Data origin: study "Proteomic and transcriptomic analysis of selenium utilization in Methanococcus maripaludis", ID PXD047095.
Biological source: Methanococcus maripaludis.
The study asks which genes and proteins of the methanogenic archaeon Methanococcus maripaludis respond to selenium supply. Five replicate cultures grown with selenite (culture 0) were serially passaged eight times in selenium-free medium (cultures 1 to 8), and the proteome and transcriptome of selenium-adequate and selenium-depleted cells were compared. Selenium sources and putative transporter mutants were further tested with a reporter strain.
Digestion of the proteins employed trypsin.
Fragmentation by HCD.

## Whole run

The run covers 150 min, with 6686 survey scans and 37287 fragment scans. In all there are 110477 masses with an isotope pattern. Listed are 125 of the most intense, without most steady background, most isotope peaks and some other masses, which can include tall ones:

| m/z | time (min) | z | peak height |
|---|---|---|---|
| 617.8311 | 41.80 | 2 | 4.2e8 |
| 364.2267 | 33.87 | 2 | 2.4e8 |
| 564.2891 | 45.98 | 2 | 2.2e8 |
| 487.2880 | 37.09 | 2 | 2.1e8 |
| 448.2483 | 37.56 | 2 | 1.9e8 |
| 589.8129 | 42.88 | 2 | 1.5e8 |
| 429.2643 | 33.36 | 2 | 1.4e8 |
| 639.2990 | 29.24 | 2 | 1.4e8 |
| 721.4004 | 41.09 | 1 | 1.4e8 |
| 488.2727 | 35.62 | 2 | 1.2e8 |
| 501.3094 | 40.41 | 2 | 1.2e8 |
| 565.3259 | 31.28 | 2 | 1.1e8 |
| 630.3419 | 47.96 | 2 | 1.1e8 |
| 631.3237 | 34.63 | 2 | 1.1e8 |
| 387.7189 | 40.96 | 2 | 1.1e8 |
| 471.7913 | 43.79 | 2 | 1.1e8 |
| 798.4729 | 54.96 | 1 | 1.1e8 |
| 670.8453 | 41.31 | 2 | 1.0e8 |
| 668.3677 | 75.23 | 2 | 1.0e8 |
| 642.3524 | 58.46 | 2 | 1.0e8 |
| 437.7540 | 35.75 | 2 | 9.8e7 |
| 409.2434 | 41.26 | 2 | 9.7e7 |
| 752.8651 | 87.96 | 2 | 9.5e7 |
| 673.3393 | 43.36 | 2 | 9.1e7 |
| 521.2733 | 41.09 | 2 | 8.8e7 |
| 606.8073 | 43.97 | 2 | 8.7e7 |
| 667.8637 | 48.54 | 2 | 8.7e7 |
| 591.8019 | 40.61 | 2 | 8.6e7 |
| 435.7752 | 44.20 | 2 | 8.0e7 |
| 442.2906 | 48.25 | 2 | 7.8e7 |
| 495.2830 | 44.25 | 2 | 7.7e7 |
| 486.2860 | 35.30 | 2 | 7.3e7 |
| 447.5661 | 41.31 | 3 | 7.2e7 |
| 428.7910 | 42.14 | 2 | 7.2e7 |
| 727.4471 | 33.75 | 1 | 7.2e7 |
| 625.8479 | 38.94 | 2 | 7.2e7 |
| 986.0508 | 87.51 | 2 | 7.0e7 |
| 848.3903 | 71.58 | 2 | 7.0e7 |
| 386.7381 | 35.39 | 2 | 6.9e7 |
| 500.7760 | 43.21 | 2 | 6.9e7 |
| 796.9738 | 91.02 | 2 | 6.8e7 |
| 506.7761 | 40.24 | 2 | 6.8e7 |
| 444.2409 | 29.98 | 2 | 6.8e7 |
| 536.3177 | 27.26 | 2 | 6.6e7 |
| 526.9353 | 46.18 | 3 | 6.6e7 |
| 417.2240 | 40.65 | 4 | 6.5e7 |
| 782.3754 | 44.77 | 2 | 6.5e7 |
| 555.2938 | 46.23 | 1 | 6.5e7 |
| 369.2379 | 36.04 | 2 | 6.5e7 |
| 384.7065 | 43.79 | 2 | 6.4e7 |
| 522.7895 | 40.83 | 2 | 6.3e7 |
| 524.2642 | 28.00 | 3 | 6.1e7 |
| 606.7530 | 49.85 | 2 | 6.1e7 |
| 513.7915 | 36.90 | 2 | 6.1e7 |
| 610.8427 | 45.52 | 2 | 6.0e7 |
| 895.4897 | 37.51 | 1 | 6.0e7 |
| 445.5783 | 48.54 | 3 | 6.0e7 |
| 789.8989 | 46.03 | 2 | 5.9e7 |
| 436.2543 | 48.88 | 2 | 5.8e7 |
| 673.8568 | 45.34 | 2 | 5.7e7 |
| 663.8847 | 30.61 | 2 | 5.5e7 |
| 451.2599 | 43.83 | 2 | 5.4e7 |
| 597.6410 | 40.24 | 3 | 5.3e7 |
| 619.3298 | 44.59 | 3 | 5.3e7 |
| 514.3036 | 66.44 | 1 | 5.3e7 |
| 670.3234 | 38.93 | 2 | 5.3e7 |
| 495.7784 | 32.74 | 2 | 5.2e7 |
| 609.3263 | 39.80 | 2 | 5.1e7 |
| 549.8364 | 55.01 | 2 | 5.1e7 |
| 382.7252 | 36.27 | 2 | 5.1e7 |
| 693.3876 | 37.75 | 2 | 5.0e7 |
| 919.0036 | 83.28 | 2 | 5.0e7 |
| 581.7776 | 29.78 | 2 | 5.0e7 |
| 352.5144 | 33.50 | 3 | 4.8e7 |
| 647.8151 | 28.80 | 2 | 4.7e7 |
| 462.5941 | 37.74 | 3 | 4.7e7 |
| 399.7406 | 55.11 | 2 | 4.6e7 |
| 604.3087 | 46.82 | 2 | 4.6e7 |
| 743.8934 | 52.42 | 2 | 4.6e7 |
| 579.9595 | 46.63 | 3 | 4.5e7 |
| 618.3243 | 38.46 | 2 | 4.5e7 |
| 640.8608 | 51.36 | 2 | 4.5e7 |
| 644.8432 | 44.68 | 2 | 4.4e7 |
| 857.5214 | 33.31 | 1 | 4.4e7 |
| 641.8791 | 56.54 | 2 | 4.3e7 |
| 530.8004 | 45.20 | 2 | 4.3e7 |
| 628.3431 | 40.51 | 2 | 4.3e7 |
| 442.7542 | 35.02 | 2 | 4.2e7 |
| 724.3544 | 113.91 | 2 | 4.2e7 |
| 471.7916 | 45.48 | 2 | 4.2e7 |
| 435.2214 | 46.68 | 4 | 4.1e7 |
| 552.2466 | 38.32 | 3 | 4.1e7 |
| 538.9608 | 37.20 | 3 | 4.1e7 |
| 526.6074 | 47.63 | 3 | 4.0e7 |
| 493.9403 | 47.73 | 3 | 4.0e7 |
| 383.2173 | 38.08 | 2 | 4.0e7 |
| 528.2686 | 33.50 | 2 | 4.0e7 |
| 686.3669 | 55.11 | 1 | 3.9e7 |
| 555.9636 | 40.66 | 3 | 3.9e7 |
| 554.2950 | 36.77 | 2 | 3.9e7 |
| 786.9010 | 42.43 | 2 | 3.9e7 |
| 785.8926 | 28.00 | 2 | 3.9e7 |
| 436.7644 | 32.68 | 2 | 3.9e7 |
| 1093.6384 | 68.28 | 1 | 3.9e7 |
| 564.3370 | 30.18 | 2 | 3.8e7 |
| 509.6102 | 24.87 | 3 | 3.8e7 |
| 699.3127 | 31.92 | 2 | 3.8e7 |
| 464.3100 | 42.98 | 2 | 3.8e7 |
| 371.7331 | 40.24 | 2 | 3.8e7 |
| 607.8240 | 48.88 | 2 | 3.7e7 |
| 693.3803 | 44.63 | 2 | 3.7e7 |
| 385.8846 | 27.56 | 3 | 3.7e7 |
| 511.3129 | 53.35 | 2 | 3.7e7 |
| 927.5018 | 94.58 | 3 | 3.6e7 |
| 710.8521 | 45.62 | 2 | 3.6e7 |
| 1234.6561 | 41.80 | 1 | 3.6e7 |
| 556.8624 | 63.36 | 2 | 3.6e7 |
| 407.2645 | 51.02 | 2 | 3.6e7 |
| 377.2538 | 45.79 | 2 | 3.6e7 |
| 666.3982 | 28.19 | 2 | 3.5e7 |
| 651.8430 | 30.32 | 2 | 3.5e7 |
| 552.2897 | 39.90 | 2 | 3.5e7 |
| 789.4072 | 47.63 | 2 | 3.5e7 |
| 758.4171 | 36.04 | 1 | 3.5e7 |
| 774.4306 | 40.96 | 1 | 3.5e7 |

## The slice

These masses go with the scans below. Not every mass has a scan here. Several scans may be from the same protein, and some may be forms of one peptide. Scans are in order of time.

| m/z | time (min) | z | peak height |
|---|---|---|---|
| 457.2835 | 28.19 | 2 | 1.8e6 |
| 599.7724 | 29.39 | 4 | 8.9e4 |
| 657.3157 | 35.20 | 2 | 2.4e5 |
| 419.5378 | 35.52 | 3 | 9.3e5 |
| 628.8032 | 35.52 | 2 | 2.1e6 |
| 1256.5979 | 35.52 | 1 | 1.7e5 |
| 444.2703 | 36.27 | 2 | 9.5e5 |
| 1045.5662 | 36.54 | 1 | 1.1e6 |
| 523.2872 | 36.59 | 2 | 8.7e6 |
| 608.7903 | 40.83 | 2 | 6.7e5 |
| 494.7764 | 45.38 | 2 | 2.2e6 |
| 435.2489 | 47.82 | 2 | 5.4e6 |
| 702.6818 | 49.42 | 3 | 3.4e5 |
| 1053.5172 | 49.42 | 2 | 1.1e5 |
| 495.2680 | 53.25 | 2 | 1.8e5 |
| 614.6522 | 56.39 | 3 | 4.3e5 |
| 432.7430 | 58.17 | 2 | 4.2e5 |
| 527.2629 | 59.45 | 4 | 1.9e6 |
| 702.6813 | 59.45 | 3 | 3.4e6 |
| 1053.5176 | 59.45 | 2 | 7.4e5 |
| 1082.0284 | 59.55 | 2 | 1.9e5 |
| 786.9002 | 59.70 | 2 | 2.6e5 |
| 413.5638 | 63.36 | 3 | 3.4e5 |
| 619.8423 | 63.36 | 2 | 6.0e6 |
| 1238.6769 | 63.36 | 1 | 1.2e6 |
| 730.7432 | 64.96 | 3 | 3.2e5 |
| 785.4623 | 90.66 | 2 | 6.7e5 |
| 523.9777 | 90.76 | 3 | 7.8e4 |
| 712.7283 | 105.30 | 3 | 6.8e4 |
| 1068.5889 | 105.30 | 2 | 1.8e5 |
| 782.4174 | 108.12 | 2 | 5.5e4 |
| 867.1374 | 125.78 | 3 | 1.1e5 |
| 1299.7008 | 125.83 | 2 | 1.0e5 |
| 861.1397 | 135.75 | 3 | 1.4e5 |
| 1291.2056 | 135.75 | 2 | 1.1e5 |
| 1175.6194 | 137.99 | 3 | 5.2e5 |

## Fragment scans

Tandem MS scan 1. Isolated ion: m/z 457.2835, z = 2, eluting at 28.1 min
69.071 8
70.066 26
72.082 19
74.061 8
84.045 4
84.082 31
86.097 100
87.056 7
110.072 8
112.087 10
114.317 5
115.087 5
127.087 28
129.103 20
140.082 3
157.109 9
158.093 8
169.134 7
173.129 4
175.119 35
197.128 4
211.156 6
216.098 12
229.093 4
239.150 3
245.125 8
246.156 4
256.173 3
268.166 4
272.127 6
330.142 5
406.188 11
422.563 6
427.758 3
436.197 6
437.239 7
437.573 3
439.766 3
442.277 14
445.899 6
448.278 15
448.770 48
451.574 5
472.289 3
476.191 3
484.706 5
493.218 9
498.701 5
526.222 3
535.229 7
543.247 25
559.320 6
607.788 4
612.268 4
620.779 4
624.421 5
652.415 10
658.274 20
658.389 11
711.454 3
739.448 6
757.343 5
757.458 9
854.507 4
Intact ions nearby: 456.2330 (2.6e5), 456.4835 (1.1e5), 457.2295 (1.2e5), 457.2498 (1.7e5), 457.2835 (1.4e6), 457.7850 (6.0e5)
Peak labels: y1 = 175.12, y4 = 472.29, y5 = 559.32, y6 = 658.39, y7 = 757.46, b4 = 442.28, b6 = 652.42, b7 = 739.45, y1-H2O = 157.11, y1-NH3 = 158.09, y2-NH3 = 245.13, b2-NH3 = 239.15, a6 = 624.42, a7 = 711.45, precursor-H2O(2+) = 448.28, precursor-NH3(2+) = 448.77, imm. P = 70.07, imm. V = 72.08, imm. L/I = 86.10, imm. R-NH3 = 112.09
Match: RVVSPLSR
Probability: 0.99
Close rivals: none

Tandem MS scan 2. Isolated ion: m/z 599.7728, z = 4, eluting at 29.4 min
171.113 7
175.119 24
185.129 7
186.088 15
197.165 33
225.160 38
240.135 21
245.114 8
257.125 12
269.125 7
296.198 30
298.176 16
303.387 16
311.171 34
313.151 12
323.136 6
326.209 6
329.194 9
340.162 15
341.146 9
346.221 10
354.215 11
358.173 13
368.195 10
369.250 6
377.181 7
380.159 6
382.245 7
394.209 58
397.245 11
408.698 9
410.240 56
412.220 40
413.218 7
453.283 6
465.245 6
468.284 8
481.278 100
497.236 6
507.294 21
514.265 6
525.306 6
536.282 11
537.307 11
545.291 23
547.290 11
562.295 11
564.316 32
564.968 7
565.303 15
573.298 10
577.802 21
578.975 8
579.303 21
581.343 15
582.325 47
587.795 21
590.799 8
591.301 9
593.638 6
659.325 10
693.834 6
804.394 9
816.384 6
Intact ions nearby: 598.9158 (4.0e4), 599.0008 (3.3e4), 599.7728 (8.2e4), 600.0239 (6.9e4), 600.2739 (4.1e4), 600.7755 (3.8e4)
Peak labels: none
Match: none found

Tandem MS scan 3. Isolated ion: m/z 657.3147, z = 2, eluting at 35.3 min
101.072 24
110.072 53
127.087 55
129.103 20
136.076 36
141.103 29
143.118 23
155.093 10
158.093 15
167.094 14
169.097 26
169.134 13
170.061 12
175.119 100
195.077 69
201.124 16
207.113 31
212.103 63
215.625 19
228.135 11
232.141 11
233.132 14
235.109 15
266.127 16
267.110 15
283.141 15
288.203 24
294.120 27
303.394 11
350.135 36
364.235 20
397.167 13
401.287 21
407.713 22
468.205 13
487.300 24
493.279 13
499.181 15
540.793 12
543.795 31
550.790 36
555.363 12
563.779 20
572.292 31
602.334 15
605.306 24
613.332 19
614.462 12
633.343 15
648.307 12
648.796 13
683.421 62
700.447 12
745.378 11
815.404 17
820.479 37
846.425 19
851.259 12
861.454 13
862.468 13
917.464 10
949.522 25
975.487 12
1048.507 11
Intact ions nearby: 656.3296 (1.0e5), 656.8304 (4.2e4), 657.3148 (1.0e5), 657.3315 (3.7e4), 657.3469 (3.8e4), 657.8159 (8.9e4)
Peak labels: y1 = 175.12, y2 = 232.14, y7 = 745.38, y8 = 846.43, y9 = 917.46, y10 = 1048.51, b2 = 266.13, b3 = 397.17, b4 = 468.21, y1-NH3 = 158.09, a1 = 167.09, precursor-H2O(2+) = 648.31, precursor-NH3(2+) = 648.80, imm. H = 110.07
Match: H[Carbamidomethyl]AMATGNWVGGR
Probability: 0.55
Close rivals: [Carbamidomethyl]-HAMATGNWVGGR (0.15)
These differ only in where the modification sits.

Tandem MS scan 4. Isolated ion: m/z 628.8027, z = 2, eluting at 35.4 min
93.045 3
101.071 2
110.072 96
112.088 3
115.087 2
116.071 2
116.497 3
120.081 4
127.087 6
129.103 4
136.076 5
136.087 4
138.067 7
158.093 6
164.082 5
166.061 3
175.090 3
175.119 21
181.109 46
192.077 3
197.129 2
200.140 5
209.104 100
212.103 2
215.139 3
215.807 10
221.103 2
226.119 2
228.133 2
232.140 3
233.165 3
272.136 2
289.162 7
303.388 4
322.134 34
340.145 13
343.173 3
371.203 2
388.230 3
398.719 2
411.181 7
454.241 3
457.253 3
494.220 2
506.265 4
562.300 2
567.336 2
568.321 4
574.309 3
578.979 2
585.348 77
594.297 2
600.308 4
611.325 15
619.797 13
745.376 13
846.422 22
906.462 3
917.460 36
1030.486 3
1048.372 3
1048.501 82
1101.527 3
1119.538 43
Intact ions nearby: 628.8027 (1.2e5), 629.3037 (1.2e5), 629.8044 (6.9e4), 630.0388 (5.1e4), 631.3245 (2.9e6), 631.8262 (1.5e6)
Peak labels: y1 = 175.12, y2 = 232.14, y3 = 289.16, y4 = 388.23, y5 = 574.31, y7 = 745.38, y8 = 846.42, y9 = 917.46, y10 = 1048.50, y11 = 1119.54, b2 = 209.10, b3 = 340.15, b4 = 411.18, y1-NH3 = 158.09, y3-NH3 = 272.14, y4-NH3 = 371.20, y10-H2O = 1030.49, y11-H2O = 1101.53, b3-H2O = 322.13, b5-H2O = 494.22, a2 = 181.11, precursor-H2O(2+) = 619.80, imm. H = 110.07, imm. R-NH3 = 112.09
Match: HAMATGNWVGGR
Probability: 0.99
Close rivals: none

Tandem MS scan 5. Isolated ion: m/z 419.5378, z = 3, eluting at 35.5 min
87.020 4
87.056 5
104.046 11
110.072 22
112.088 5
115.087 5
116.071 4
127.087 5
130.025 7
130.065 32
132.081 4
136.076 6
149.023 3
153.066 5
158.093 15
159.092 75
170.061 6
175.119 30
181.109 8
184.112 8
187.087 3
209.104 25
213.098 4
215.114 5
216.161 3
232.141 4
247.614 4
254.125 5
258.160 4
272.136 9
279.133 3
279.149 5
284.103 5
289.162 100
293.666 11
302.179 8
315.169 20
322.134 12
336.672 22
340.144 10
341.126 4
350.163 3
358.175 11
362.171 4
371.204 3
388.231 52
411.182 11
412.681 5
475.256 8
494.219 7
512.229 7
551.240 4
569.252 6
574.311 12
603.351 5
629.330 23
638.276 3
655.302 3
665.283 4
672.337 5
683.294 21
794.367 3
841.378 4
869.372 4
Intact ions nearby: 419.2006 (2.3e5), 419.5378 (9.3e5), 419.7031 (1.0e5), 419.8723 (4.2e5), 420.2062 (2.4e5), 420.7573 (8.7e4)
Same neutral mass as scan 4, at another charge and at about the same time. Recurring here: scan 4's b2, b3, b4, y1, y2, y3, y4 and y5.
Peak labels: y1 = 175.12, y2 = 232.14, y3 = 289.16, y4 = 388.23, y5 = 574.31, b2 = 209.10, b3 = 340.14, b4 = 411.18, b5 = 512.23, b6 = 569.25, b7 = 683.29, b8 = 869.37, y1-NH3 = 158.09, y2-NH3 = 215.11, y3-NH3 = 272.14, y4-NH3 = 371.20, y5-NH3(2+) = 279.15, b3-H2O = 322.13, b5-H2O = 494.22, b5-H2O(2+) = 247.61, b6-H2O = 551.24, b7-H2O = 665.28, a2 = 181.11, a7 = 655.30, a8 = 841.38, imm. N = 87.06, imm. H = 110.07, imm. R-NH3 = 112.09, imm. W = 159.09
Match: HAMATGNWVGGR
Probability: 0.99
Close rivals: none

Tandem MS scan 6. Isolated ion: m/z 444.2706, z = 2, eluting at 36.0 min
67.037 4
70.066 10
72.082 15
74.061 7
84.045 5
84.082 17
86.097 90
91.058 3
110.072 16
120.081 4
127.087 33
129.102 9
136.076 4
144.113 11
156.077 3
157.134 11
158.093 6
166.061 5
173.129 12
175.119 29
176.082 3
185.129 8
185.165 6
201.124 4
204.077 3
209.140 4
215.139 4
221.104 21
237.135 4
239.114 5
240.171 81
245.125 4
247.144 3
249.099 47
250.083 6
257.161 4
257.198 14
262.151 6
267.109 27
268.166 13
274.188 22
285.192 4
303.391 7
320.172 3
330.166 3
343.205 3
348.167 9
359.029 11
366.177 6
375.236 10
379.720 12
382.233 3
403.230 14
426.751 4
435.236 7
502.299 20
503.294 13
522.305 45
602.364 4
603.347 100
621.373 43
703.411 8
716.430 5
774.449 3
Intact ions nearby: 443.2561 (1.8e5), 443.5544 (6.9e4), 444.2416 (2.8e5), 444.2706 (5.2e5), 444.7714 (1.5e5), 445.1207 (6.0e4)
Peak labels: y1 = 175.12, y4 = 503.29, y5 = 602.36, y6 = 703.41, y7 = 774.45, b2 = 185.13, y1-NH3 = 158.09, y6-H2O(2+) = 343.21, b3-H2O = 268.17, a2 = 157.13, imm. V = 72.08, imm. T = 74.06, imm. Q-NH3 = 84.05, imm. L/I = 86.10
Match: LATVSQLR
Probability: 0.80
Close rivals: none

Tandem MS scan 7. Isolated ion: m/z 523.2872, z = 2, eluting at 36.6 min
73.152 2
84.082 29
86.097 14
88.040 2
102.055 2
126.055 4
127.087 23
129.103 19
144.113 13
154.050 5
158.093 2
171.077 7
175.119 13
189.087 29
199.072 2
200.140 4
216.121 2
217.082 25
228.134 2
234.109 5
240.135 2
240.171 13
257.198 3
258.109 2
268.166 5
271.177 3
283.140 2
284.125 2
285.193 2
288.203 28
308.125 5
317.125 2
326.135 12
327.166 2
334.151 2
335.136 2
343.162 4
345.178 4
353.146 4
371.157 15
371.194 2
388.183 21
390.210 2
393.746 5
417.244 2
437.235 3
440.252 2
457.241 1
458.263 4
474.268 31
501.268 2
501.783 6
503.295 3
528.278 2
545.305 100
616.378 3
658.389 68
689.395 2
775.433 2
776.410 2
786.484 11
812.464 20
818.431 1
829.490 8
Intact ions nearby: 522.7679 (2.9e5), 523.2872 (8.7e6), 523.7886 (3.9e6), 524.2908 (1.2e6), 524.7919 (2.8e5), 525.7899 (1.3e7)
Peak labels: y1 = 175.12, y2 = 288.20, y3 = 417.24, y4 = 474.27, y5 = 545.31, y6 = 658.39, y7 = 829.49, b2 = 217.08, b3 = 388.18, b4 = 501.27, y1-NH3 = 158.09, y2-NH3 = 271.18, y4-NH3 = 457.24, y5-NH3 = 528.28, y7-NH3 = 812.46, b2-H2O = 199.07, b3-NH3 = 371.16, a2 = 189.09, internal K[Carbamyl]I-CO = 257.20, internal AGE = 258.11, internal K[Carbamyl]I = 285.19, internal IAGE = 371.19, imm. L/I = 86.10, imm. E = 102.06
Match: SEK[Carbamyl]IAGELR
Probability: 0.85
Close rivals: none

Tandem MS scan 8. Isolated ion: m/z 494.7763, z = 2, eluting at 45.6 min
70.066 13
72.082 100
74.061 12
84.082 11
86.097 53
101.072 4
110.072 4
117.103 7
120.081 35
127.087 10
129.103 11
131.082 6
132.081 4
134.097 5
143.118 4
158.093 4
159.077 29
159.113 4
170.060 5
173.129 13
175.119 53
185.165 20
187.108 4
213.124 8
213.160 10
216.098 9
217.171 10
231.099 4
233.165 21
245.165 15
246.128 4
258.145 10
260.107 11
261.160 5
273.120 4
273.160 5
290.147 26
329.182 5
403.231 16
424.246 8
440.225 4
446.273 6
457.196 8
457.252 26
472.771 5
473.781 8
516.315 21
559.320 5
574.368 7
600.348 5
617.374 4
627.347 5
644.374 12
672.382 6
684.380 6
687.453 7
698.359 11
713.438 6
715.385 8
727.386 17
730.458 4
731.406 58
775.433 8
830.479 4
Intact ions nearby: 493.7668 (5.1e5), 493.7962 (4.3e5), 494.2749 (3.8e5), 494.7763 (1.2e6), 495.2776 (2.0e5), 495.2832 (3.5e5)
Peak labels: y1 = 175.12, y2 = 290.15, y3 = 403.23, y4 = 516.32, y5 = 644.37, y6 = 731.41, y7 = 830.48, b2 = 159.08, b3 = 258.15, y1-NH3 = 158.09, y2-NH3 = 273.12, y5-NH3 = 627.35, a1 = 74.06, a2 = 131.08, internal VS-CO = 159.11, internal VS = 187.11, internal SQ = 216.10, internal SQL = 329.18, imm. V = 72.08, imm. L/I = 86.10, imm. Q = 101.07
Match: TGVSQLLDR
Probability: 0.99
Close rivals: none

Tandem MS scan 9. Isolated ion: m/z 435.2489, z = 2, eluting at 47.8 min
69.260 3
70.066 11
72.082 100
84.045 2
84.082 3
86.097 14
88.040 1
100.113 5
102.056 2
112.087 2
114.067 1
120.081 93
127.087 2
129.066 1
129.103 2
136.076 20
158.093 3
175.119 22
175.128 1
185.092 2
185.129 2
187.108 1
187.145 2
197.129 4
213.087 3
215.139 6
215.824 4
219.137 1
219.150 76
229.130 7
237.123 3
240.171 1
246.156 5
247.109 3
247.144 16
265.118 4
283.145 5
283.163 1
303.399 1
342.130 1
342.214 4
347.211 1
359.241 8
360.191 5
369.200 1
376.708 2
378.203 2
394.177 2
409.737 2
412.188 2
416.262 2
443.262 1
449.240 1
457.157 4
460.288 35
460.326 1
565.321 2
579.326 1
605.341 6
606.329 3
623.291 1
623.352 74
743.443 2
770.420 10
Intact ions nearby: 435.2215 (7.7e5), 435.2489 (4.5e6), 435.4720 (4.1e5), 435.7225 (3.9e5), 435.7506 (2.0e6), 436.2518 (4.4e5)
Peak labels: y1 = 175.12, y2 = 246.16, y3 = 359.24, y4 = 460.29, y5 = 623.35, y6 = 770.42, b2 = 247.14, y1-NH3 = 158.09, y3-NH3 = 342.21, y4-NH3 = 443.26, y5-H2O = 605.34, y6-H2O(2+) = 376.71, b5-H2O = 606.33, a2 = 219.15, internal IA = 185.13, internal TI-CO = 187.15, internal TI-H2O = 197.13, internal TI = 215.14, internal YT-CO = 237.12, internal YT-H2O = 247.11, internal YT = 265.12, internal YTI-H2O = 360.19, internal YTI = 378.20, internal FYT-H2O = 394.18, internal FYT = 412.19, internal YTIA = 449.24, imm. V = 72.08, imm. L/I = 86.10, imm. R-NH3 = 112.09, imm. F = 120.08, imm. Y = 136.08
Match: VFYTIAR
Probability: 0.99
Close rivals: none

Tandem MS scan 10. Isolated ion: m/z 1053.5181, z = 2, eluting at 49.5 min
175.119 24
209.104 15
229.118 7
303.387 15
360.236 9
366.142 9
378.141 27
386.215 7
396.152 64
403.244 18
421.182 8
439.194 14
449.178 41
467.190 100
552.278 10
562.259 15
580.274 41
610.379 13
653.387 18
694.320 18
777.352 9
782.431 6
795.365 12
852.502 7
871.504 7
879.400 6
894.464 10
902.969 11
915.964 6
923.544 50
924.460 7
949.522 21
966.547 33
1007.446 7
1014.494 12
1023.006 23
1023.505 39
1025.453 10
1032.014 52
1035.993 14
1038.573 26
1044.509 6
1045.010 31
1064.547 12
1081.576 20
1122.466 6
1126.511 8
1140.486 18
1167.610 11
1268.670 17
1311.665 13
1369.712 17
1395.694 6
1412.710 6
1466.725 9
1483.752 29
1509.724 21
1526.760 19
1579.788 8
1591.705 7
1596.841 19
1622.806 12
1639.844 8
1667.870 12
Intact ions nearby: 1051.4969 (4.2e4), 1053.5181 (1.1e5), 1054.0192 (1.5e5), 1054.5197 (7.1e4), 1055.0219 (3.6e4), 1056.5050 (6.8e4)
Peak labels: y1 = 175.12, y3 = 403.24, y5 = 653.39, y6 = 782.43, y8 = 966.55, y9 = 1081.58, y11 = 1311.67, y12 = 1412.71, y13 = 1526.76, y14 = 1639.84, y16(2+) = 924.46, b3 = 396.15, b4 = 467.19, b5 = 580.27, b6 = 694.32, b7 = 795.37, b9 = 1025.45, b10 = 1140.49, y3-NH3 = 386.22, y8-NH3 = 949.52, y9-NH3 = 1064.55, y12-NH3 = 1395.69, y13-NH3 = 1509.72, y14-NH3 = 1622.81, y16-NH3(2+) = 915.96, b3-H2O = 378.14, b4-H2O = 449.18, b5-H2O = 562.26, b7-H2O = 777.35, b8-NH3 = 879.40, b9-H2O = 1007.45, b10-H2O = 1122.47, a4 = 439.19, a5 = 552.28, precursor-H2O(2+) = 1044.51, precursor-NH3(2+) = 1045.01, internal HA = 209.10
Match: EEHAINTTEDALEHIGK[Carbamyl]R
Probability: 0.90
Close rivals: none

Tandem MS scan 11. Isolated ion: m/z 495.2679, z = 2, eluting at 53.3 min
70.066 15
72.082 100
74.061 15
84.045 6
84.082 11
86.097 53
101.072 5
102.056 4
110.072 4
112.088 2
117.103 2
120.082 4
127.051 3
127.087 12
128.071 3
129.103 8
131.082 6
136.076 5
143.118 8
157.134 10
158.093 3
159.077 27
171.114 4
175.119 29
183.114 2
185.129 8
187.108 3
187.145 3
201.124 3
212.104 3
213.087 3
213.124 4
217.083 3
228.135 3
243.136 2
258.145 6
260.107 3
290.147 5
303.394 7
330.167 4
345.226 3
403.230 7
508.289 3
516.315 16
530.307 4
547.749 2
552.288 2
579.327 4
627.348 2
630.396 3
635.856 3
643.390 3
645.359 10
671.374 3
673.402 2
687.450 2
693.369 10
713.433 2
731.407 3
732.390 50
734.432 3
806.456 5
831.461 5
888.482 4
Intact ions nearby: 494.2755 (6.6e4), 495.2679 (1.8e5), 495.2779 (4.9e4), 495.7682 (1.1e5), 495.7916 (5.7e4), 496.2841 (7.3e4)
Compared with scan 8, the neutral mass is about 0.98 Da heavier. Shared peaks include that scan's b2, b3, y1, y2, y3 and y4. Shifted by that mass: that scan's y5 to 645.36, y6 to 732.39, y7 to 831.46.
Peak labels: y1 = 175.12, y2 = 290.15, y3 = 403.23, y4 = 516.32, y5 = 645.36, y6 = 732.39, y7 = 831.46, y8 = 888.48, b2 = 159.08, b3 = 258.15, y1-NH3 = 158.09, y5-H2O = 627.35, a1 = 74.06, a2 = 131.08, internal VS = 187.11, internal SQ[Deamidated] = 217.08, internal Q[Deamidated]L = 243.14, internal SQ[Deamidated]L = 330.17, imm. V = 72.08, imm. L/I = 86.10, imm. R-NH3 = 112.09
Match: TGVSQ[Deamidated]LLDR
Probability: 0.99
Close rivals: none

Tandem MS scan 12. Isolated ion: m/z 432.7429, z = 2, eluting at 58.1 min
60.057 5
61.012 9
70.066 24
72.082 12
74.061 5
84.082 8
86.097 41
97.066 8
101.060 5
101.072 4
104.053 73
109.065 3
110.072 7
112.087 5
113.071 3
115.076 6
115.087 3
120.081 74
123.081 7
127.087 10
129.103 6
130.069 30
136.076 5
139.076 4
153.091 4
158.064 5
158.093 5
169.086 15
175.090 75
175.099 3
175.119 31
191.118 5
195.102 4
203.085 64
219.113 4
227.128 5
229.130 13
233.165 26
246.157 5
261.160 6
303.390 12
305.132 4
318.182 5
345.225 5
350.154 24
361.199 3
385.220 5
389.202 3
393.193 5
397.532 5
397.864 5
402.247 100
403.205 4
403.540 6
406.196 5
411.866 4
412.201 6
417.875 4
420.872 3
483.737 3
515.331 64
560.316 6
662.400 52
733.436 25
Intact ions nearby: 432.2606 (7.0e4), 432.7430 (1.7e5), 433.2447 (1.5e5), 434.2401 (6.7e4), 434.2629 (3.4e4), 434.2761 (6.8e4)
Peak labels: y1 = 175.12, y2 = 246.16, y3 = 345.23, y4 = 402.25, y5 = 515.33, y6 = 662.40, y7 = 733.44, b2 = 203.09, b3 = 350.15, y1-NH3 = 158.09, y2-NH3 = 229.13, y4-NH3 = 385.22, a2 = 175.09, internal AF-CO = 191.12, internal AF = 219.11, internal FL-CO = 233.17, internal FL = 261.16, internal FLG = 318.18, imm. V = 72.08, imm. L/I = 86.10, imm. M = 104.05, imm. R-NH3 = 112.09, imm. F = 120.08
Match: MAFLGVAR
Probability: 0.99
Close rivals: none

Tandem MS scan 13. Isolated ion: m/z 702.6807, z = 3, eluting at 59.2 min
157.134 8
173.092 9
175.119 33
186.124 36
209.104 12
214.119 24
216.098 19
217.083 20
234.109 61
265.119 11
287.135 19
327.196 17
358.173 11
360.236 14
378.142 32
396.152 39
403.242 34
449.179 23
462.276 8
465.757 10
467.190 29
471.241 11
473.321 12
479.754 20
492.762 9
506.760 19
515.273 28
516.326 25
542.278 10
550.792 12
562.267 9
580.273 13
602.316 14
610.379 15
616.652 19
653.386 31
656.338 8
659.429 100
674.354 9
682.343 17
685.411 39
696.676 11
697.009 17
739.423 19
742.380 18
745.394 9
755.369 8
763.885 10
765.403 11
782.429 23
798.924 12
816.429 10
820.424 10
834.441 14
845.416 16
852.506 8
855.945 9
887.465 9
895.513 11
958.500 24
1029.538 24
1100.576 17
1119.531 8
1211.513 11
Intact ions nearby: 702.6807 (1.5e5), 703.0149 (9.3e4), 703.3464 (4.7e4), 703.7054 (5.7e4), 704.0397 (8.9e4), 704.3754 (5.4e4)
Same neutral mass as scan 10, in a different charge state, but 10 min later. Recurring here: scan 10's b3, b4, b5, y1, y3, y5 and y6.
Peak labels: y1 = 175.12, y3 = 403.24, y4 = 516.33, y5 = 653.39, y5(2+) = 327.20, y6 = 782.43, y7 = 895.51, y11(2+) = 656.34, y13(2+) = 763.89, y14(2+) = 820.42, y15(2+) = 855.95, y16(3+) = 616.65, b3 = 396.15, b4 = 467.19, b5 = 580.27, b11 = 1211.51, y6-NH3 = 765.40, y13-NH3(2+) = 755.37, b3-H2O = 378.14, b4-H2O = 449.18, b5-H2O = 562.27, precursor-H2O(3+) = 696.68, precursor-NH3(3+) = 697.01
Match: EEHAINTTEDALEHIGK[Carbamyl]R
Probability: 0.85
Close rivals: none

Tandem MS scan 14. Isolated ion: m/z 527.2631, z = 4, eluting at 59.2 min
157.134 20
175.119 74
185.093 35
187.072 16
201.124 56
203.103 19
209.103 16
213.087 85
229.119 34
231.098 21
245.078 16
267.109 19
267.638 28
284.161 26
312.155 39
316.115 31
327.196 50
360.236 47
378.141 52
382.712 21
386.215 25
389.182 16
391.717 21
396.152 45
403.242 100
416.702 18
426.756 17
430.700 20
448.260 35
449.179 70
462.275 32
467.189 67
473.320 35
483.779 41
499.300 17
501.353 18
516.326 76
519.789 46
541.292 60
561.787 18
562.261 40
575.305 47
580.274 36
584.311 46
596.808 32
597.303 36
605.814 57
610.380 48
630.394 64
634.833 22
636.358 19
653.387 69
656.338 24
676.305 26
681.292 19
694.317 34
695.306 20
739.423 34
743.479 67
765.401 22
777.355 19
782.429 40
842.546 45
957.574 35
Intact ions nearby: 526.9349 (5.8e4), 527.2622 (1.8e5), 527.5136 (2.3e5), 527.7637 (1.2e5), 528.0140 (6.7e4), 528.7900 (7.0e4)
The same neutral mass as scan 10, in a different charge state, but 10 min later. Shared peaks include scan 10's b3, b4, b5, b6, y1, y3, y5 and y6.
Peak labels: y1 = 175.12, y3 = 403.24, y4 = 516.33, y5 = 653.39, y5(2+) = 327.20, y6 = 782.43, y6(2+) = 391.72, y7(2+) = 448.26, y8(2+) = 483.78, y9(2+) = 541.29, y10(2+) = 605.81, y11(2+) = 656.34, b3 = 396.15, b4 = 467.19, b5 = 580.27, b6 = 694.32, y3-NH3 = 386.22, y4-NH3 = 499.30, y5-NH3 = 636.36, y6-NH3 = 765.40, y6-H2O(2+) = 382.71, y10-H2O(2+) = 596.81, y10-NH3(2+) = 597.30, b3-H2O = 378.14, b4-H2O = 449.18, b5-H2O = 562.26, b6-H2O = 676.31, b7-H2O = 777.36, b7-H2O(2+) = 389.18, a2 = 231.10, internal TT-H2O = 185.09, internal DA = 187.07, internal TT = 203.10, internal HA = 209.10, internal ED = 245.08, internal EH = 267.11, internal EDA = 316.12
Match: EEHAINTTEDALEHIGK[Carbamyl]R
Probability: 0.85
Close rivals: none

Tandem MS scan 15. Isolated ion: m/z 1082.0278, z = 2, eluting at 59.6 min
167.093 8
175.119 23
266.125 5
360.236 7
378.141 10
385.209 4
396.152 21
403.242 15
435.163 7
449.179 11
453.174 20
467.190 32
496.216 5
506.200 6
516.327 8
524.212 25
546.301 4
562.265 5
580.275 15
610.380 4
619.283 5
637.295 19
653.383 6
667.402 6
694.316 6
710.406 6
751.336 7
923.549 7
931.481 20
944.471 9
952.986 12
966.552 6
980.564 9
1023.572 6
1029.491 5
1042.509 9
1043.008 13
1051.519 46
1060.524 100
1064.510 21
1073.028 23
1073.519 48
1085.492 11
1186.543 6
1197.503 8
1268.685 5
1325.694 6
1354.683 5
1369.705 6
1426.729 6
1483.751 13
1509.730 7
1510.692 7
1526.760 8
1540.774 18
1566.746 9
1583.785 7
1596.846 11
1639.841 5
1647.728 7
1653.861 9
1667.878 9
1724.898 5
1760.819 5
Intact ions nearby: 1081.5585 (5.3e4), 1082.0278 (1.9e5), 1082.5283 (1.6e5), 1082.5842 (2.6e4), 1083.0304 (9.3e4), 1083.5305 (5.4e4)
Peak labels: none
Match: no reliable match

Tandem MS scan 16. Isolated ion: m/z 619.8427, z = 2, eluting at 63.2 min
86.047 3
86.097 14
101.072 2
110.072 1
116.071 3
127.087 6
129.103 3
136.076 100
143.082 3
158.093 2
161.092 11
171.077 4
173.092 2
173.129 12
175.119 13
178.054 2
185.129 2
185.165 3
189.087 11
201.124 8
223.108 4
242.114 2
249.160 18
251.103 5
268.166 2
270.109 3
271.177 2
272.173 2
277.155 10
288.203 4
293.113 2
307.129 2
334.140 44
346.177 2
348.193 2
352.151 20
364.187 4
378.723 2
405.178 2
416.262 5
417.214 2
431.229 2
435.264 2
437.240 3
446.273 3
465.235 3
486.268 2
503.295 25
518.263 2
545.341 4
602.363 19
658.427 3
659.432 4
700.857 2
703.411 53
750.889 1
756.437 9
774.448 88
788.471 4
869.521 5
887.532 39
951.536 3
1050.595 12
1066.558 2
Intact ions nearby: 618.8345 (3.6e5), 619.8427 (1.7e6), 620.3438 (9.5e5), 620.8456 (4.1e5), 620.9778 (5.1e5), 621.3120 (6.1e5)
Peak labels: y1 = 175.12, y2 = 288.20, y3 = 416.26, y4 = 503.30, y5 = 602.36, y6 = 703.41, y7 = 774.45, y8 = 887.53, y9 = 1050.60, b2 = 189.09, b3 = 352.15, b4 = 465.24, y1-NH3 = 158.09, y2-NH3 = 271.18, y4-NH3 = 486.27, y7-H2O = 756.44, y7-H2O(2+) = 378.72, y8-H2O = 869.52, y8-H2O(2+) = 435.26, b2-H2O = 171.08, b3-H2O = 334.14, b5-H2O = 518.26, a2 = 161.09, a4 = 437.24, internal AT = 173.09, internal TV-CO = 173.13, internal LA = 185.13, internal TV = 201.12, internal SY-CO = 223.11, internal YL-CO = 249.16, internal SY = 251.10, internal YL = 277.16, internal SYL-H2O = 346.18, internal YLA = 348.19, internal SYL = 364.19, imm. L/I = 86.10, imm. Q = 101.07, imm. Y = 136.08
Match: TSYLATVSQLR
Probability: 0.99
Close rivals: none

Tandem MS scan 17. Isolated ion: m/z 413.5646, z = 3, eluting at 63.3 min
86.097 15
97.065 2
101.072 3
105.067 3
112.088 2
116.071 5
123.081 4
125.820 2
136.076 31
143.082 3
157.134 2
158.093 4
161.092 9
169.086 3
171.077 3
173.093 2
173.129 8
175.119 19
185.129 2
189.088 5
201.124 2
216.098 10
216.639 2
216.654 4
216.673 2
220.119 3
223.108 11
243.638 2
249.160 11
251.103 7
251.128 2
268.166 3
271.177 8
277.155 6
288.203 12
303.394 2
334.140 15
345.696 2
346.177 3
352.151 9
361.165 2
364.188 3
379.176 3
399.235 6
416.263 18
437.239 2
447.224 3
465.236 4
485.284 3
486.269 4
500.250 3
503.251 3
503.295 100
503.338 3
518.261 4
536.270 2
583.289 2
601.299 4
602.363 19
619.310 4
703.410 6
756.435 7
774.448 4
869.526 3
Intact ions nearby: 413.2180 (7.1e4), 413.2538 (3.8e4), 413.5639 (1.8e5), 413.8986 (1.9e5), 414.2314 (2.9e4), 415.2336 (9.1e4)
The same neutral mass as scan 16, at another charge and at about the same time. Shared peaks include that scan's b4, y1, y2, y3, y4, y5, y6 and y7.
Peak labels: y1 = 175.12, y2 = 288.20, y3 = 416.26, y4 = 503.30, y5 = 602.36, y6 = 703.41, y7 = 774.45, b2 = 189.09, b3 = 352.15, b4 = 465.24, b5 = 536.27, y1-NH3 = 158.09, y2-NH3 = 271.18, y3-NH3 = 399.24, y4-H2O = 485.28, y4-NH3 = 486.27, y4-NH3(2+) = 243.64, y7-H2O = 756.44, y8-H2O = 869.53, b2-H2O = 171.08, b3-H2O = 334.14, b4-H2O = 447.22, b5-H2O = 518.26, b6-H2O = 619.31, a2 = 161.09, a4 = 437.24, internal LA-CO = 157.13, internal AT = 173.09, internal TV-CO = 173.13, internal LA = 185.13, internal TV = 201.12, internal SQ = 216.10, internal SY-CO = 223.11, internal YL-CO = 249.16, internal SY = 251.10, internal YL = 277.16, internal SYL-H2O = 346.18, internal SYL = 364.19, imm. L/I = 86.10, imm. Q = 101.07, imm. R-NH3 = 112.09, imm. Y = 136.08
Match: TSYLATVSQLR
Probability: 0.99
Close rivals: none

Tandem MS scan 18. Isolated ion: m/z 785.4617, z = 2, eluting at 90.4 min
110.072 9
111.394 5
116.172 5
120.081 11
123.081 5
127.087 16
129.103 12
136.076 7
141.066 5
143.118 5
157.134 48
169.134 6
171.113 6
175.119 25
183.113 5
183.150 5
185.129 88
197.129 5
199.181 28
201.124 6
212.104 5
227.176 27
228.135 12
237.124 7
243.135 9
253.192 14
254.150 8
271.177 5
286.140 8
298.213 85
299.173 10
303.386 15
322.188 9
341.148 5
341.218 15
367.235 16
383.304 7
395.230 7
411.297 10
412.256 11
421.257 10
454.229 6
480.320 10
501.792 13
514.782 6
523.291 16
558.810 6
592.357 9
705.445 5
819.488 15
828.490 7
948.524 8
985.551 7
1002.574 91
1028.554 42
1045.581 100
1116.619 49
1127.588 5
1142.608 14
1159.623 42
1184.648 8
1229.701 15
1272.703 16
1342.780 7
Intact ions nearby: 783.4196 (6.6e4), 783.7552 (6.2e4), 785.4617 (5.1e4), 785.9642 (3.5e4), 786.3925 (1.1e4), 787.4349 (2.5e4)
Peak labels: y1 = 175.12, y2 = 322.19, y3 = 421.26, y4 = 592.36, y5 = 705.45, y6 = 819.49, y7 = 948.52, y8 = 1045.58, y8(2+) = 523.29, y9 = 1159.62, y10 = 1272.70, b2 = 185.13, b3 = 298.21, b4 = 411.30, y8-NH3 = 1028.55, y8-NH3(2+) = 514.78, y9-NH3 = 1142.61, a2 = 157.13, a4 = 383.30, internal IL-CO = 199.18, internal NP = 212.10, internal IL = 227.18, internal LN = 228.14, internal K[Carbamyl]V = 271.18, internal NPE = 341.15, internal LLN = 341.22, internal LNPE = 454.23, imm. F = 120.08
Match: AILLNPENIK[Carbamyl]VFR
Probability: 0.90
Close rivals: none

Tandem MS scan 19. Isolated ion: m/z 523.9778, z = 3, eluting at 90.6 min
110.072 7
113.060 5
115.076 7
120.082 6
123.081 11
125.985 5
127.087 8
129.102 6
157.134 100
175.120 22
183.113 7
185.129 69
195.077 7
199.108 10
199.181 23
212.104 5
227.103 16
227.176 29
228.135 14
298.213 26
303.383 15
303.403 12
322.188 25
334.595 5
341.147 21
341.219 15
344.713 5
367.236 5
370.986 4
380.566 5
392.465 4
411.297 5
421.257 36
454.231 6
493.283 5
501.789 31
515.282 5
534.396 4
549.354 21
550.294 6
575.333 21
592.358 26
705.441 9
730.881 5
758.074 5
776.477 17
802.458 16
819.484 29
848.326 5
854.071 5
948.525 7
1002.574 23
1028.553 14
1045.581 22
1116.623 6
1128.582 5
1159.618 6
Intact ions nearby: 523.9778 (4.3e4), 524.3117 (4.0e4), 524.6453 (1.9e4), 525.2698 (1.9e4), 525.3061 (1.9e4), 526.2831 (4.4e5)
Same neutral mass as scan 18, at another charge and at about the same time. The peaks in common include that scan's y2, y3, y4, y5, y6, y7, y8 and y9.
Peak labels: y1 = 175.12, y2 = 322.19, y3 = 421.26, y4 = 592.36, y5 = 705.44, y6 = 819.48, y7 = 948.53, y8 = 1045.58, y9 = 1159.62, b2 = 185.13, b3 = 298.21, b4 = 411.30, b10(2+) = 575.33, y5-NH3(2+) = 344.71, y6-NH3 = 802.46, y8-NH3 = 1028.55, a2 = 157.13, internal PE-CO = 199.11, internal IL-CO = 199.18, internal NP = 212.10, internal PE = 227.10, internal IL = 227.18, internal LN = 228.14, internal NPE = 341.15, internal LLN = 341.22, internal LNPE = 454.23, imm. F = 120.08
Match: AILLNPENIK[Carbamyl]VFR
Probability: 0.90
Close rivals: none

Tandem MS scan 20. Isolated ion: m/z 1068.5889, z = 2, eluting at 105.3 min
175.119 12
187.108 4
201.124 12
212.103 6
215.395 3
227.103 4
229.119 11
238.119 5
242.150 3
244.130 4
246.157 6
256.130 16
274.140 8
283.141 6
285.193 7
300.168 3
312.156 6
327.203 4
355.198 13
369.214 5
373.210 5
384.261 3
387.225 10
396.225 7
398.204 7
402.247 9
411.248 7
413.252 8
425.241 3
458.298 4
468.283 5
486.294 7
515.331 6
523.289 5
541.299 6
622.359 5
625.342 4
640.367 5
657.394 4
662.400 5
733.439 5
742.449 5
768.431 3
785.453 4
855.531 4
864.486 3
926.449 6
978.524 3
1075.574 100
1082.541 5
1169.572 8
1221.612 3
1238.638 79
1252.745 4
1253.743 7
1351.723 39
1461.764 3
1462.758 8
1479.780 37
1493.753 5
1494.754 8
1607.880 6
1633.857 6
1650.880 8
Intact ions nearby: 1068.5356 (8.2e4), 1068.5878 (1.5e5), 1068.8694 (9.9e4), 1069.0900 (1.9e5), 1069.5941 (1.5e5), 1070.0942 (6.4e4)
Compared with scan 12, this peptide measures about 1271.69 Da heavier. Shared peaks include that scan's y1, y2, y4, y5, y6 and y7.
Peak labels: y1 = 175.12, y2 = 246.16, y4 = 402.25, y5 = 515.33, y6 = 662.40, y7 = 733.44, y8 = 864.49, y9 = 978.52, y10 = 1075.57, y11 = 1238.64, y12 = 1351.72, y13 = 1479.78, y14 = 1650.88, b2 = 187.11, b3 = 274.14, b4 = 373.21, b5 = 486.29, b6 = 657.39, b7 = 785.45, y11-NH3 = 1221.61, y13-NH3 = 1462.76, y14-NH3 = 1633.86, b3-H2O = 256.13, b4-H2O = 355.20, b5-H2O = 468.28, b6-NH3 = 640.37, b7-NH3 = 768.43, a5 = 458.30, internal PN = 212.10, internal QI = 242.15, internal LK[Carbamyl] = 285.19, internal K[Carbamyl]Q = 300.17, internal VLK[Carbamyl] = 384.26, internal SSVL = 387.23, internal LK[Carbamyl]Q = 413.25
Match: VSSVLK[Carbamyl]QIYPNMAFLGVAR
Probability: 0.90
Close rivals: none

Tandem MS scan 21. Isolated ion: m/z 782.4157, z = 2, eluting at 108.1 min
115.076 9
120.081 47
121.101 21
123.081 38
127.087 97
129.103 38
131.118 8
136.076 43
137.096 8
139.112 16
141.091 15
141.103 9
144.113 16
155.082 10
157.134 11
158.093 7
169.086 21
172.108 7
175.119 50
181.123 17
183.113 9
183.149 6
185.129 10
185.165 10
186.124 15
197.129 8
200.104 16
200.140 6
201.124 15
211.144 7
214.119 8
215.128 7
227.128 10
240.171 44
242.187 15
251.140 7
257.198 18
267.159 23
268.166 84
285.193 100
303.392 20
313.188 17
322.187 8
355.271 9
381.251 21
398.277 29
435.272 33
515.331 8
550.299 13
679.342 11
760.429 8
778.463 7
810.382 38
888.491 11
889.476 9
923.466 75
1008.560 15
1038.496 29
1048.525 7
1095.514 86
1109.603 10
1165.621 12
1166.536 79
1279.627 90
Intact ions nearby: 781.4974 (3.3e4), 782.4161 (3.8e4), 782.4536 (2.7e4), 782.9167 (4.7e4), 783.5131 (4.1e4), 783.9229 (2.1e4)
Peak labels: y1 = 175.12, y2 = 322.19, y3 = 435.27, y4 = 550.30, y5 = 679.34, y6 = 810.38, y7 = 923.47, y8 = 1038.50, y9 = 1095.51, y11 = 1279.63, b2 = 285.19, b3 = 398.28, y1-NH3 = 158.09, b2-NH3 = 268.17, b3-NH3 = 381.25, a2 = 257.20, internal LA-CO = 157.13, internal LA = 185.13, imm. F = 120.08
Match: LK[Carbamyl]LAGDLMEDLFR
Probability: 0.85
Close rivals: none

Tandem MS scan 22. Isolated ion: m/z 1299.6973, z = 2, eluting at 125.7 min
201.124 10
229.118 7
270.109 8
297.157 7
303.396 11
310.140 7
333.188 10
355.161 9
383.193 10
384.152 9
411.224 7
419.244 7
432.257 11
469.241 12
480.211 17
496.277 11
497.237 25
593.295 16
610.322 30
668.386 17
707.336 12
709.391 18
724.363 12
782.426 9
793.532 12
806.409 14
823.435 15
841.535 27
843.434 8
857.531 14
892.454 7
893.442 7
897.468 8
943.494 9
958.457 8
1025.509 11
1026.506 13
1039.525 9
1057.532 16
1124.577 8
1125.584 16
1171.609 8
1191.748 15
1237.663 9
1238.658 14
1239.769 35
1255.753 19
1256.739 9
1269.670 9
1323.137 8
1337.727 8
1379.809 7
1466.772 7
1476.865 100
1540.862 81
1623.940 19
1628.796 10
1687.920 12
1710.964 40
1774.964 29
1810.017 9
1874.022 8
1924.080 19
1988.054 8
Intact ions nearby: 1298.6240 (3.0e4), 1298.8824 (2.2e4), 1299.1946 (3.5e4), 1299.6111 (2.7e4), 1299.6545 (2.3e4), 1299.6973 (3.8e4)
Peak labels: y3 = 419.24, y7 = 841.54, y14 = 1540.86, y15 = 1687.92, y16 = 1774.96, y17 = 1874.02, b4 = 384.15, b5 = 497.24, b6 = 610.32, b7 = 724.36, b8 = 823.44, b10 = 1057.53, y13-CH4SO = 1379.81, y14-CH4SO = 1476.87, y15-CH4SO = 1623.94, y16-CH4SO = 1710.96, y18-CH4SO = 1924.08, b5-NH3 = 480.21, b6-NH3 = 593.30, b7-NH3 = 707.34, b8-NH3 = 806.41, b9-H2O = 892.45, b9-NH3 = 893.44, b10-H2O = 1039.53, a5 = 469.24, internal PDG = 270.11, internal PDGL = 383.19, internal PDGLL = 496.28
Match: NPDGLLNVSFPGM[Oxidation]PSTIPLVILMR isolated at M+1
Probability: 0.85
Close rivals: none

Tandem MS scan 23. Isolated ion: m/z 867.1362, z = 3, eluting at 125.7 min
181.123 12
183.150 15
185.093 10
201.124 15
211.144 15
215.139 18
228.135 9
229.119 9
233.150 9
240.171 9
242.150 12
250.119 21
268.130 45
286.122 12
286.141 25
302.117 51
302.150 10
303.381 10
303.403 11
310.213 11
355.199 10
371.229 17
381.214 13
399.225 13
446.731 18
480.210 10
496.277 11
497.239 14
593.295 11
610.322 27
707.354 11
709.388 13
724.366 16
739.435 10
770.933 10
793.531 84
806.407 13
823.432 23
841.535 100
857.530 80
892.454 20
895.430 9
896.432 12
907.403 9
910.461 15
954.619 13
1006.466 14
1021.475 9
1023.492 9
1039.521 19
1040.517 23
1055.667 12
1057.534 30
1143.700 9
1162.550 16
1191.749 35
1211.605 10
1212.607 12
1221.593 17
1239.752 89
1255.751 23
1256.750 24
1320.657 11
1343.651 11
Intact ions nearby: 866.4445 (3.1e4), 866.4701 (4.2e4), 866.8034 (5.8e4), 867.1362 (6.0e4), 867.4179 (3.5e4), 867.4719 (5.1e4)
Peak labels: y7 = 841.54, y8 = 954.62, y9 = 1055.67, y11 = 1239.75, y14(2+) = 770.93, b5 = 497.24, b6 = 610.32, b7 = 724.37, b8 = 823.43, b9 = 910.46, b10 = 1057.53, b12 = 1211.61, b5-NH3 = 480.21, b6-NH3 = 593.30, b8-NH3 = 806.41, b9-H2O = 892.45, b10-H2O = 1039.52, internal DGL = 286.14, internal PGM[Oxidation] = 302.12, internal FPG = 302.15, internal PLV = 310.21, internal DGLL = 399.23, internal PDGLL = 496.28, b10-H2O+i = 1040.52, b12+i = 1212.61
Match: NPDGLLNVSFPGM[Oxidation]PSTIPLVILMR isolated at M+2
Probability: 0.90
Close rivals: none

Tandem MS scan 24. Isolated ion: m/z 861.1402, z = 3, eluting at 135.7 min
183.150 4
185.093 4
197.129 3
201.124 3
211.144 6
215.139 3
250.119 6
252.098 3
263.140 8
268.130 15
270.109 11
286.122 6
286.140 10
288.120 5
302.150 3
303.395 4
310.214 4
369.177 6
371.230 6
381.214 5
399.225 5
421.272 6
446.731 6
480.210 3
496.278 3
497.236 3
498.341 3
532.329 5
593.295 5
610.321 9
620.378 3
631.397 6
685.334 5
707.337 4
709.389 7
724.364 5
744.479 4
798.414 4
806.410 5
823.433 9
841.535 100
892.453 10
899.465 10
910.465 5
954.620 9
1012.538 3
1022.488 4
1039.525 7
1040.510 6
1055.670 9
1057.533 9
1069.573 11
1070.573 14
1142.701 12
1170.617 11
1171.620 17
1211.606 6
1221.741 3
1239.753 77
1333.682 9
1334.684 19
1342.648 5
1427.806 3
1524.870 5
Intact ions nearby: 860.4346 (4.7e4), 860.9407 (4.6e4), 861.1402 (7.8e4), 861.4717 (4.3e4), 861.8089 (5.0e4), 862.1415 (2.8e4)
Peak labels: y4 = 532.33, y5 = 631.40, y6 = 744.48, y7 = 841.54, y7(2+) = 421.27, y8 = 954.62, y9 = 1055.67, y10 = 1142.70, y11 = 1239.75, y11(2+) = 620.38, y13 = 1427.81, y14 = 1524.87, b5 = 497.24, b6 = 610.32, b7 = 724.36, b8 = 823.43, b9 = 910.47, b10 = 1057.53, b12 = 1211.61, b13 = 1342.65, y11-H2O = 1221.74, b5-NH3 = 480.21, b6-NH3 = 593.30, b7-NH3 = 707.34, b8-NH3 = 806.41, b9-H2O = 892.45, b10-H2O = 1039.53, b10-NH3 = 1040.51, internal IP-CO = 183.15, internal PS = 185.09, internal TI-H2O = 197.13, internal IP = 211.14, internal TI = 215.14, internal PDG = 270.11, internal PGM = 286.12, internal DGL = 286.14, internal FPG = 302.15, internal PLV = 310.21, internal DGLL = 399.23, internal PDGLL = 496.28
Match: NPDGLLNVSFPGMPSTIPLVILMR
Probability: 0.99
Close rivals: none

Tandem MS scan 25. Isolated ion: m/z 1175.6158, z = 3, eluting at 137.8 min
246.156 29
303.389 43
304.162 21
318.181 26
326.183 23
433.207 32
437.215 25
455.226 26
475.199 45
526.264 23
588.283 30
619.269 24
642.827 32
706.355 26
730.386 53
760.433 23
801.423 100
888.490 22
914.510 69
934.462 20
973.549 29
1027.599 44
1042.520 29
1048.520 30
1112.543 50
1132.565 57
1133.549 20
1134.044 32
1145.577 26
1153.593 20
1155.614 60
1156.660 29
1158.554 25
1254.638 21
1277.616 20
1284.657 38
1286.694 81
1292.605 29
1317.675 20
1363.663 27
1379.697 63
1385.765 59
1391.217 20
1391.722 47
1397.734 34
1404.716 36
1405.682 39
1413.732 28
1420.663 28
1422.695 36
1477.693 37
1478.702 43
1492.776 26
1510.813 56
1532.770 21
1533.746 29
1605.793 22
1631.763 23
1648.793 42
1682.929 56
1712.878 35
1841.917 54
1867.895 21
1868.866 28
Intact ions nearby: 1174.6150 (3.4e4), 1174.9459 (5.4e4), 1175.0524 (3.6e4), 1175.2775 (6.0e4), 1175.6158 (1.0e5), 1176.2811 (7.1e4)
Peak labels: y2 = 246.16, y6 = 730.39, y7 = 801.42, y8 = 914.51, y9 = 1027.60, y11 = 1286.69, y12 = 1385.77, y15 = 1682.93, b10 = 1042.52, b11 = 1155.61, b12 = 1284.66, b12(2+) = 642.83, b13 = 1397.73, b14 = 1510.81, b16 = 1712.88, b17 = 1841.92
Match: ALGAESDREIIELISDEPTVVMQLIANLQEAR isolated at M+1
Probability: 0.90
Close rivals: none

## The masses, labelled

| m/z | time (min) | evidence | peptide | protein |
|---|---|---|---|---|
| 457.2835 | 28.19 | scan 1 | RVVSPLSR | DNA-directed RNA polymerase (A0A2L1CD67) |
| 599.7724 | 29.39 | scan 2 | unlabelled | - |
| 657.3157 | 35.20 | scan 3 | H[Carbamidomethyl]AMATGNWVGGR (uncertain) | DNA-directed RNA polymerase (A0A2L1CD67), if the peptide is right |
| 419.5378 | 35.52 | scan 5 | HAMATGNWVGGR | DNA-directed RNA polymerase (A0A2L1CD67) |
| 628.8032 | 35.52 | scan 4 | HAMATGNWVGGR | DNA-directed RNA polymerase (A0A2L1CD67) |
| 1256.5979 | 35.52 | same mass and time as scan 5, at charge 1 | HAMATGNWVGGR | DNA-directed RNA polymerase (A0A2L1CD67) |
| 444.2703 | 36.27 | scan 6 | LATVSQLR (uncertain) | DNA-directed RNA polymerase (A0A2L1CD67), if the peptide is right |
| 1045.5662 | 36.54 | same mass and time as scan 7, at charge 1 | SEK[Carbamyl]IAGELR | Nucleolar GTP-binding protein (A0A7J9PGL2) |
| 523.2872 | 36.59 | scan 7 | SEK[Carbamyl]IAGELR | Nucleolar GTP-binding protein (A0A7J9PGL2) |
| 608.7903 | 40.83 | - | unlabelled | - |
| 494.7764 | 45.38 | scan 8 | TGVSQLLDR | DNA-directed RNA polymerase (A0A2L1CD67) |
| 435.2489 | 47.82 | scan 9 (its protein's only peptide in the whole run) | VFYTIAR | ablB (rests on one peptide) |
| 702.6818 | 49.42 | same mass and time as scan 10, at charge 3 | EEHAINTTEDALEHIGK[Carbamyl]R | DNA-directed RNA polymerase (A0A2L1CD67) |
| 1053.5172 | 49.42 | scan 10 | EEHAINTTEDALEHIGK[Carbamyl]R | DNA-directed RNA polymerase (A0A2L1CD67) |
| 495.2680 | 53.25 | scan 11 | TGVSQ[Deamidated]LLDR | DNA-directed RNA polymerase (A0A2L1CD67) |
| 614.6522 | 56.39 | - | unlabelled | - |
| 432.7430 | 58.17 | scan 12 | MAFLGVAR | Nucleolar GTP-binding protein (A0A7J9PGL2) |
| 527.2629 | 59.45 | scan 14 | EEHAINTTEDALEHIGK[Carbamyl]R | DNA-directed RNA polymerase (A0A2L1CD67) |
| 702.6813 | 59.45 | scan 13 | EEHAINTTEDALEHIGK[Carbamyl]R | DNA-directed RNA polymerase (A0A2L1CD67) |
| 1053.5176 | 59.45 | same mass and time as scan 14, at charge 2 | EEHAINTTEDALEHIGK[Carbamyl]R | DNA-directed RNA polymerase (A0A2L1CD67) |
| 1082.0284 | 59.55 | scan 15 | unlabelled | - |
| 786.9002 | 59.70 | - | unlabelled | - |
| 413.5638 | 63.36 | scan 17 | TSYLATVSQLR | DNA-directed RNA polymerase (A0A2L1CD67) |
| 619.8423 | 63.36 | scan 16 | TSYLATVSQLR | DNA-directed RNA polymerase (A0A2L1CD67) |
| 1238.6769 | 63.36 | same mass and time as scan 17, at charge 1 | TSYLATVSQLR | DNA-directed RNA polymerase (A0A2L1CD67) |
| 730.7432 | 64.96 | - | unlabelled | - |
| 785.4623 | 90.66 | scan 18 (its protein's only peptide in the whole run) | AILLNPENIK[Carbamyl]VFR | Helix-turn-helix transcriptional regulator (A0A7J9S0Y7) (rests on one peptide) |
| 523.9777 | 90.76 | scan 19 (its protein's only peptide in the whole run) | AILLNPENIK[Carbamyl]VFR | Helix-turn-helix transcriptional regulator (A0A7J9S0Y7) (rests on one peptide) |
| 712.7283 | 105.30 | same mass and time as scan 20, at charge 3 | VSSVLK[Carbamyl]QIYPNMAFLGVAR | Nucleolar GTP-binding protein (A0A7J9PGL2) |
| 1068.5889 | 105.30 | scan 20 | VSSVLK[Carbamyl]QIYPNMAFLGVAR | Nucleolar GTP-binding protein (A0A7J9PGL2) |
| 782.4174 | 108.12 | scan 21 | LK[Carbamyl]LAGDLMEDLFR | DNA-directed RNA polymerase (A0A2L1CD67) |
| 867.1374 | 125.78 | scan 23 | NPDGLLNVSFPGM[Oxidation]PSTIPLVILMR isolated at M+2 | DNA-directed RNA polymerase (A0A2L1CD67) |
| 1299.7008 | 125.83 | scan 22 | NPDGLLNVSFPGM[Oxidation]PSTIPLVILMR isolated at M+1 | DNA-directed RNA polymerase (A0A2L1CD67) |
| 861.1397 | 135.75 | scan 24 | NPDGLLNVSFPGMPSTIPLVILMR | DNA-directed RNA polymerase (A0A2L1CD67) |
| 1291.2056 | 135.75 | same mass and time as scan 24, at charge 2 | NPDGLLNVSFPGMPSTIPLVILMR | DNA-directed RNA polymerase (A0A2L1CD67) |
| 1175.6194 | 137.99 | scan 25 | ALGAESDREIIELISDEPTVVMQLIANLQEAR isolated at M+1 | DNA-directed RNA polymerase (A0A2L1CD67) |

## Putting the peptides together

- Scans 1, 4, 5, 8, 10, 11, 13, 14, 16, 17, 21, 22, 23, 24 and 25: 8 peptides of DNA-directed RNA polymerase (rpoB_2, A0A2L1CD67). These scans cover residues 203-276, 344-356 and 397-436 of its 499 residues. Scans 3 and 6 may belong here too.
- Scans 7, 12 and 20: 3 peptides of Nucleolar GTP-binding protein (HNP90_000797, A0A7J9PGL2). These scans cover residues 30-38 and 143-161 of its 346 residues.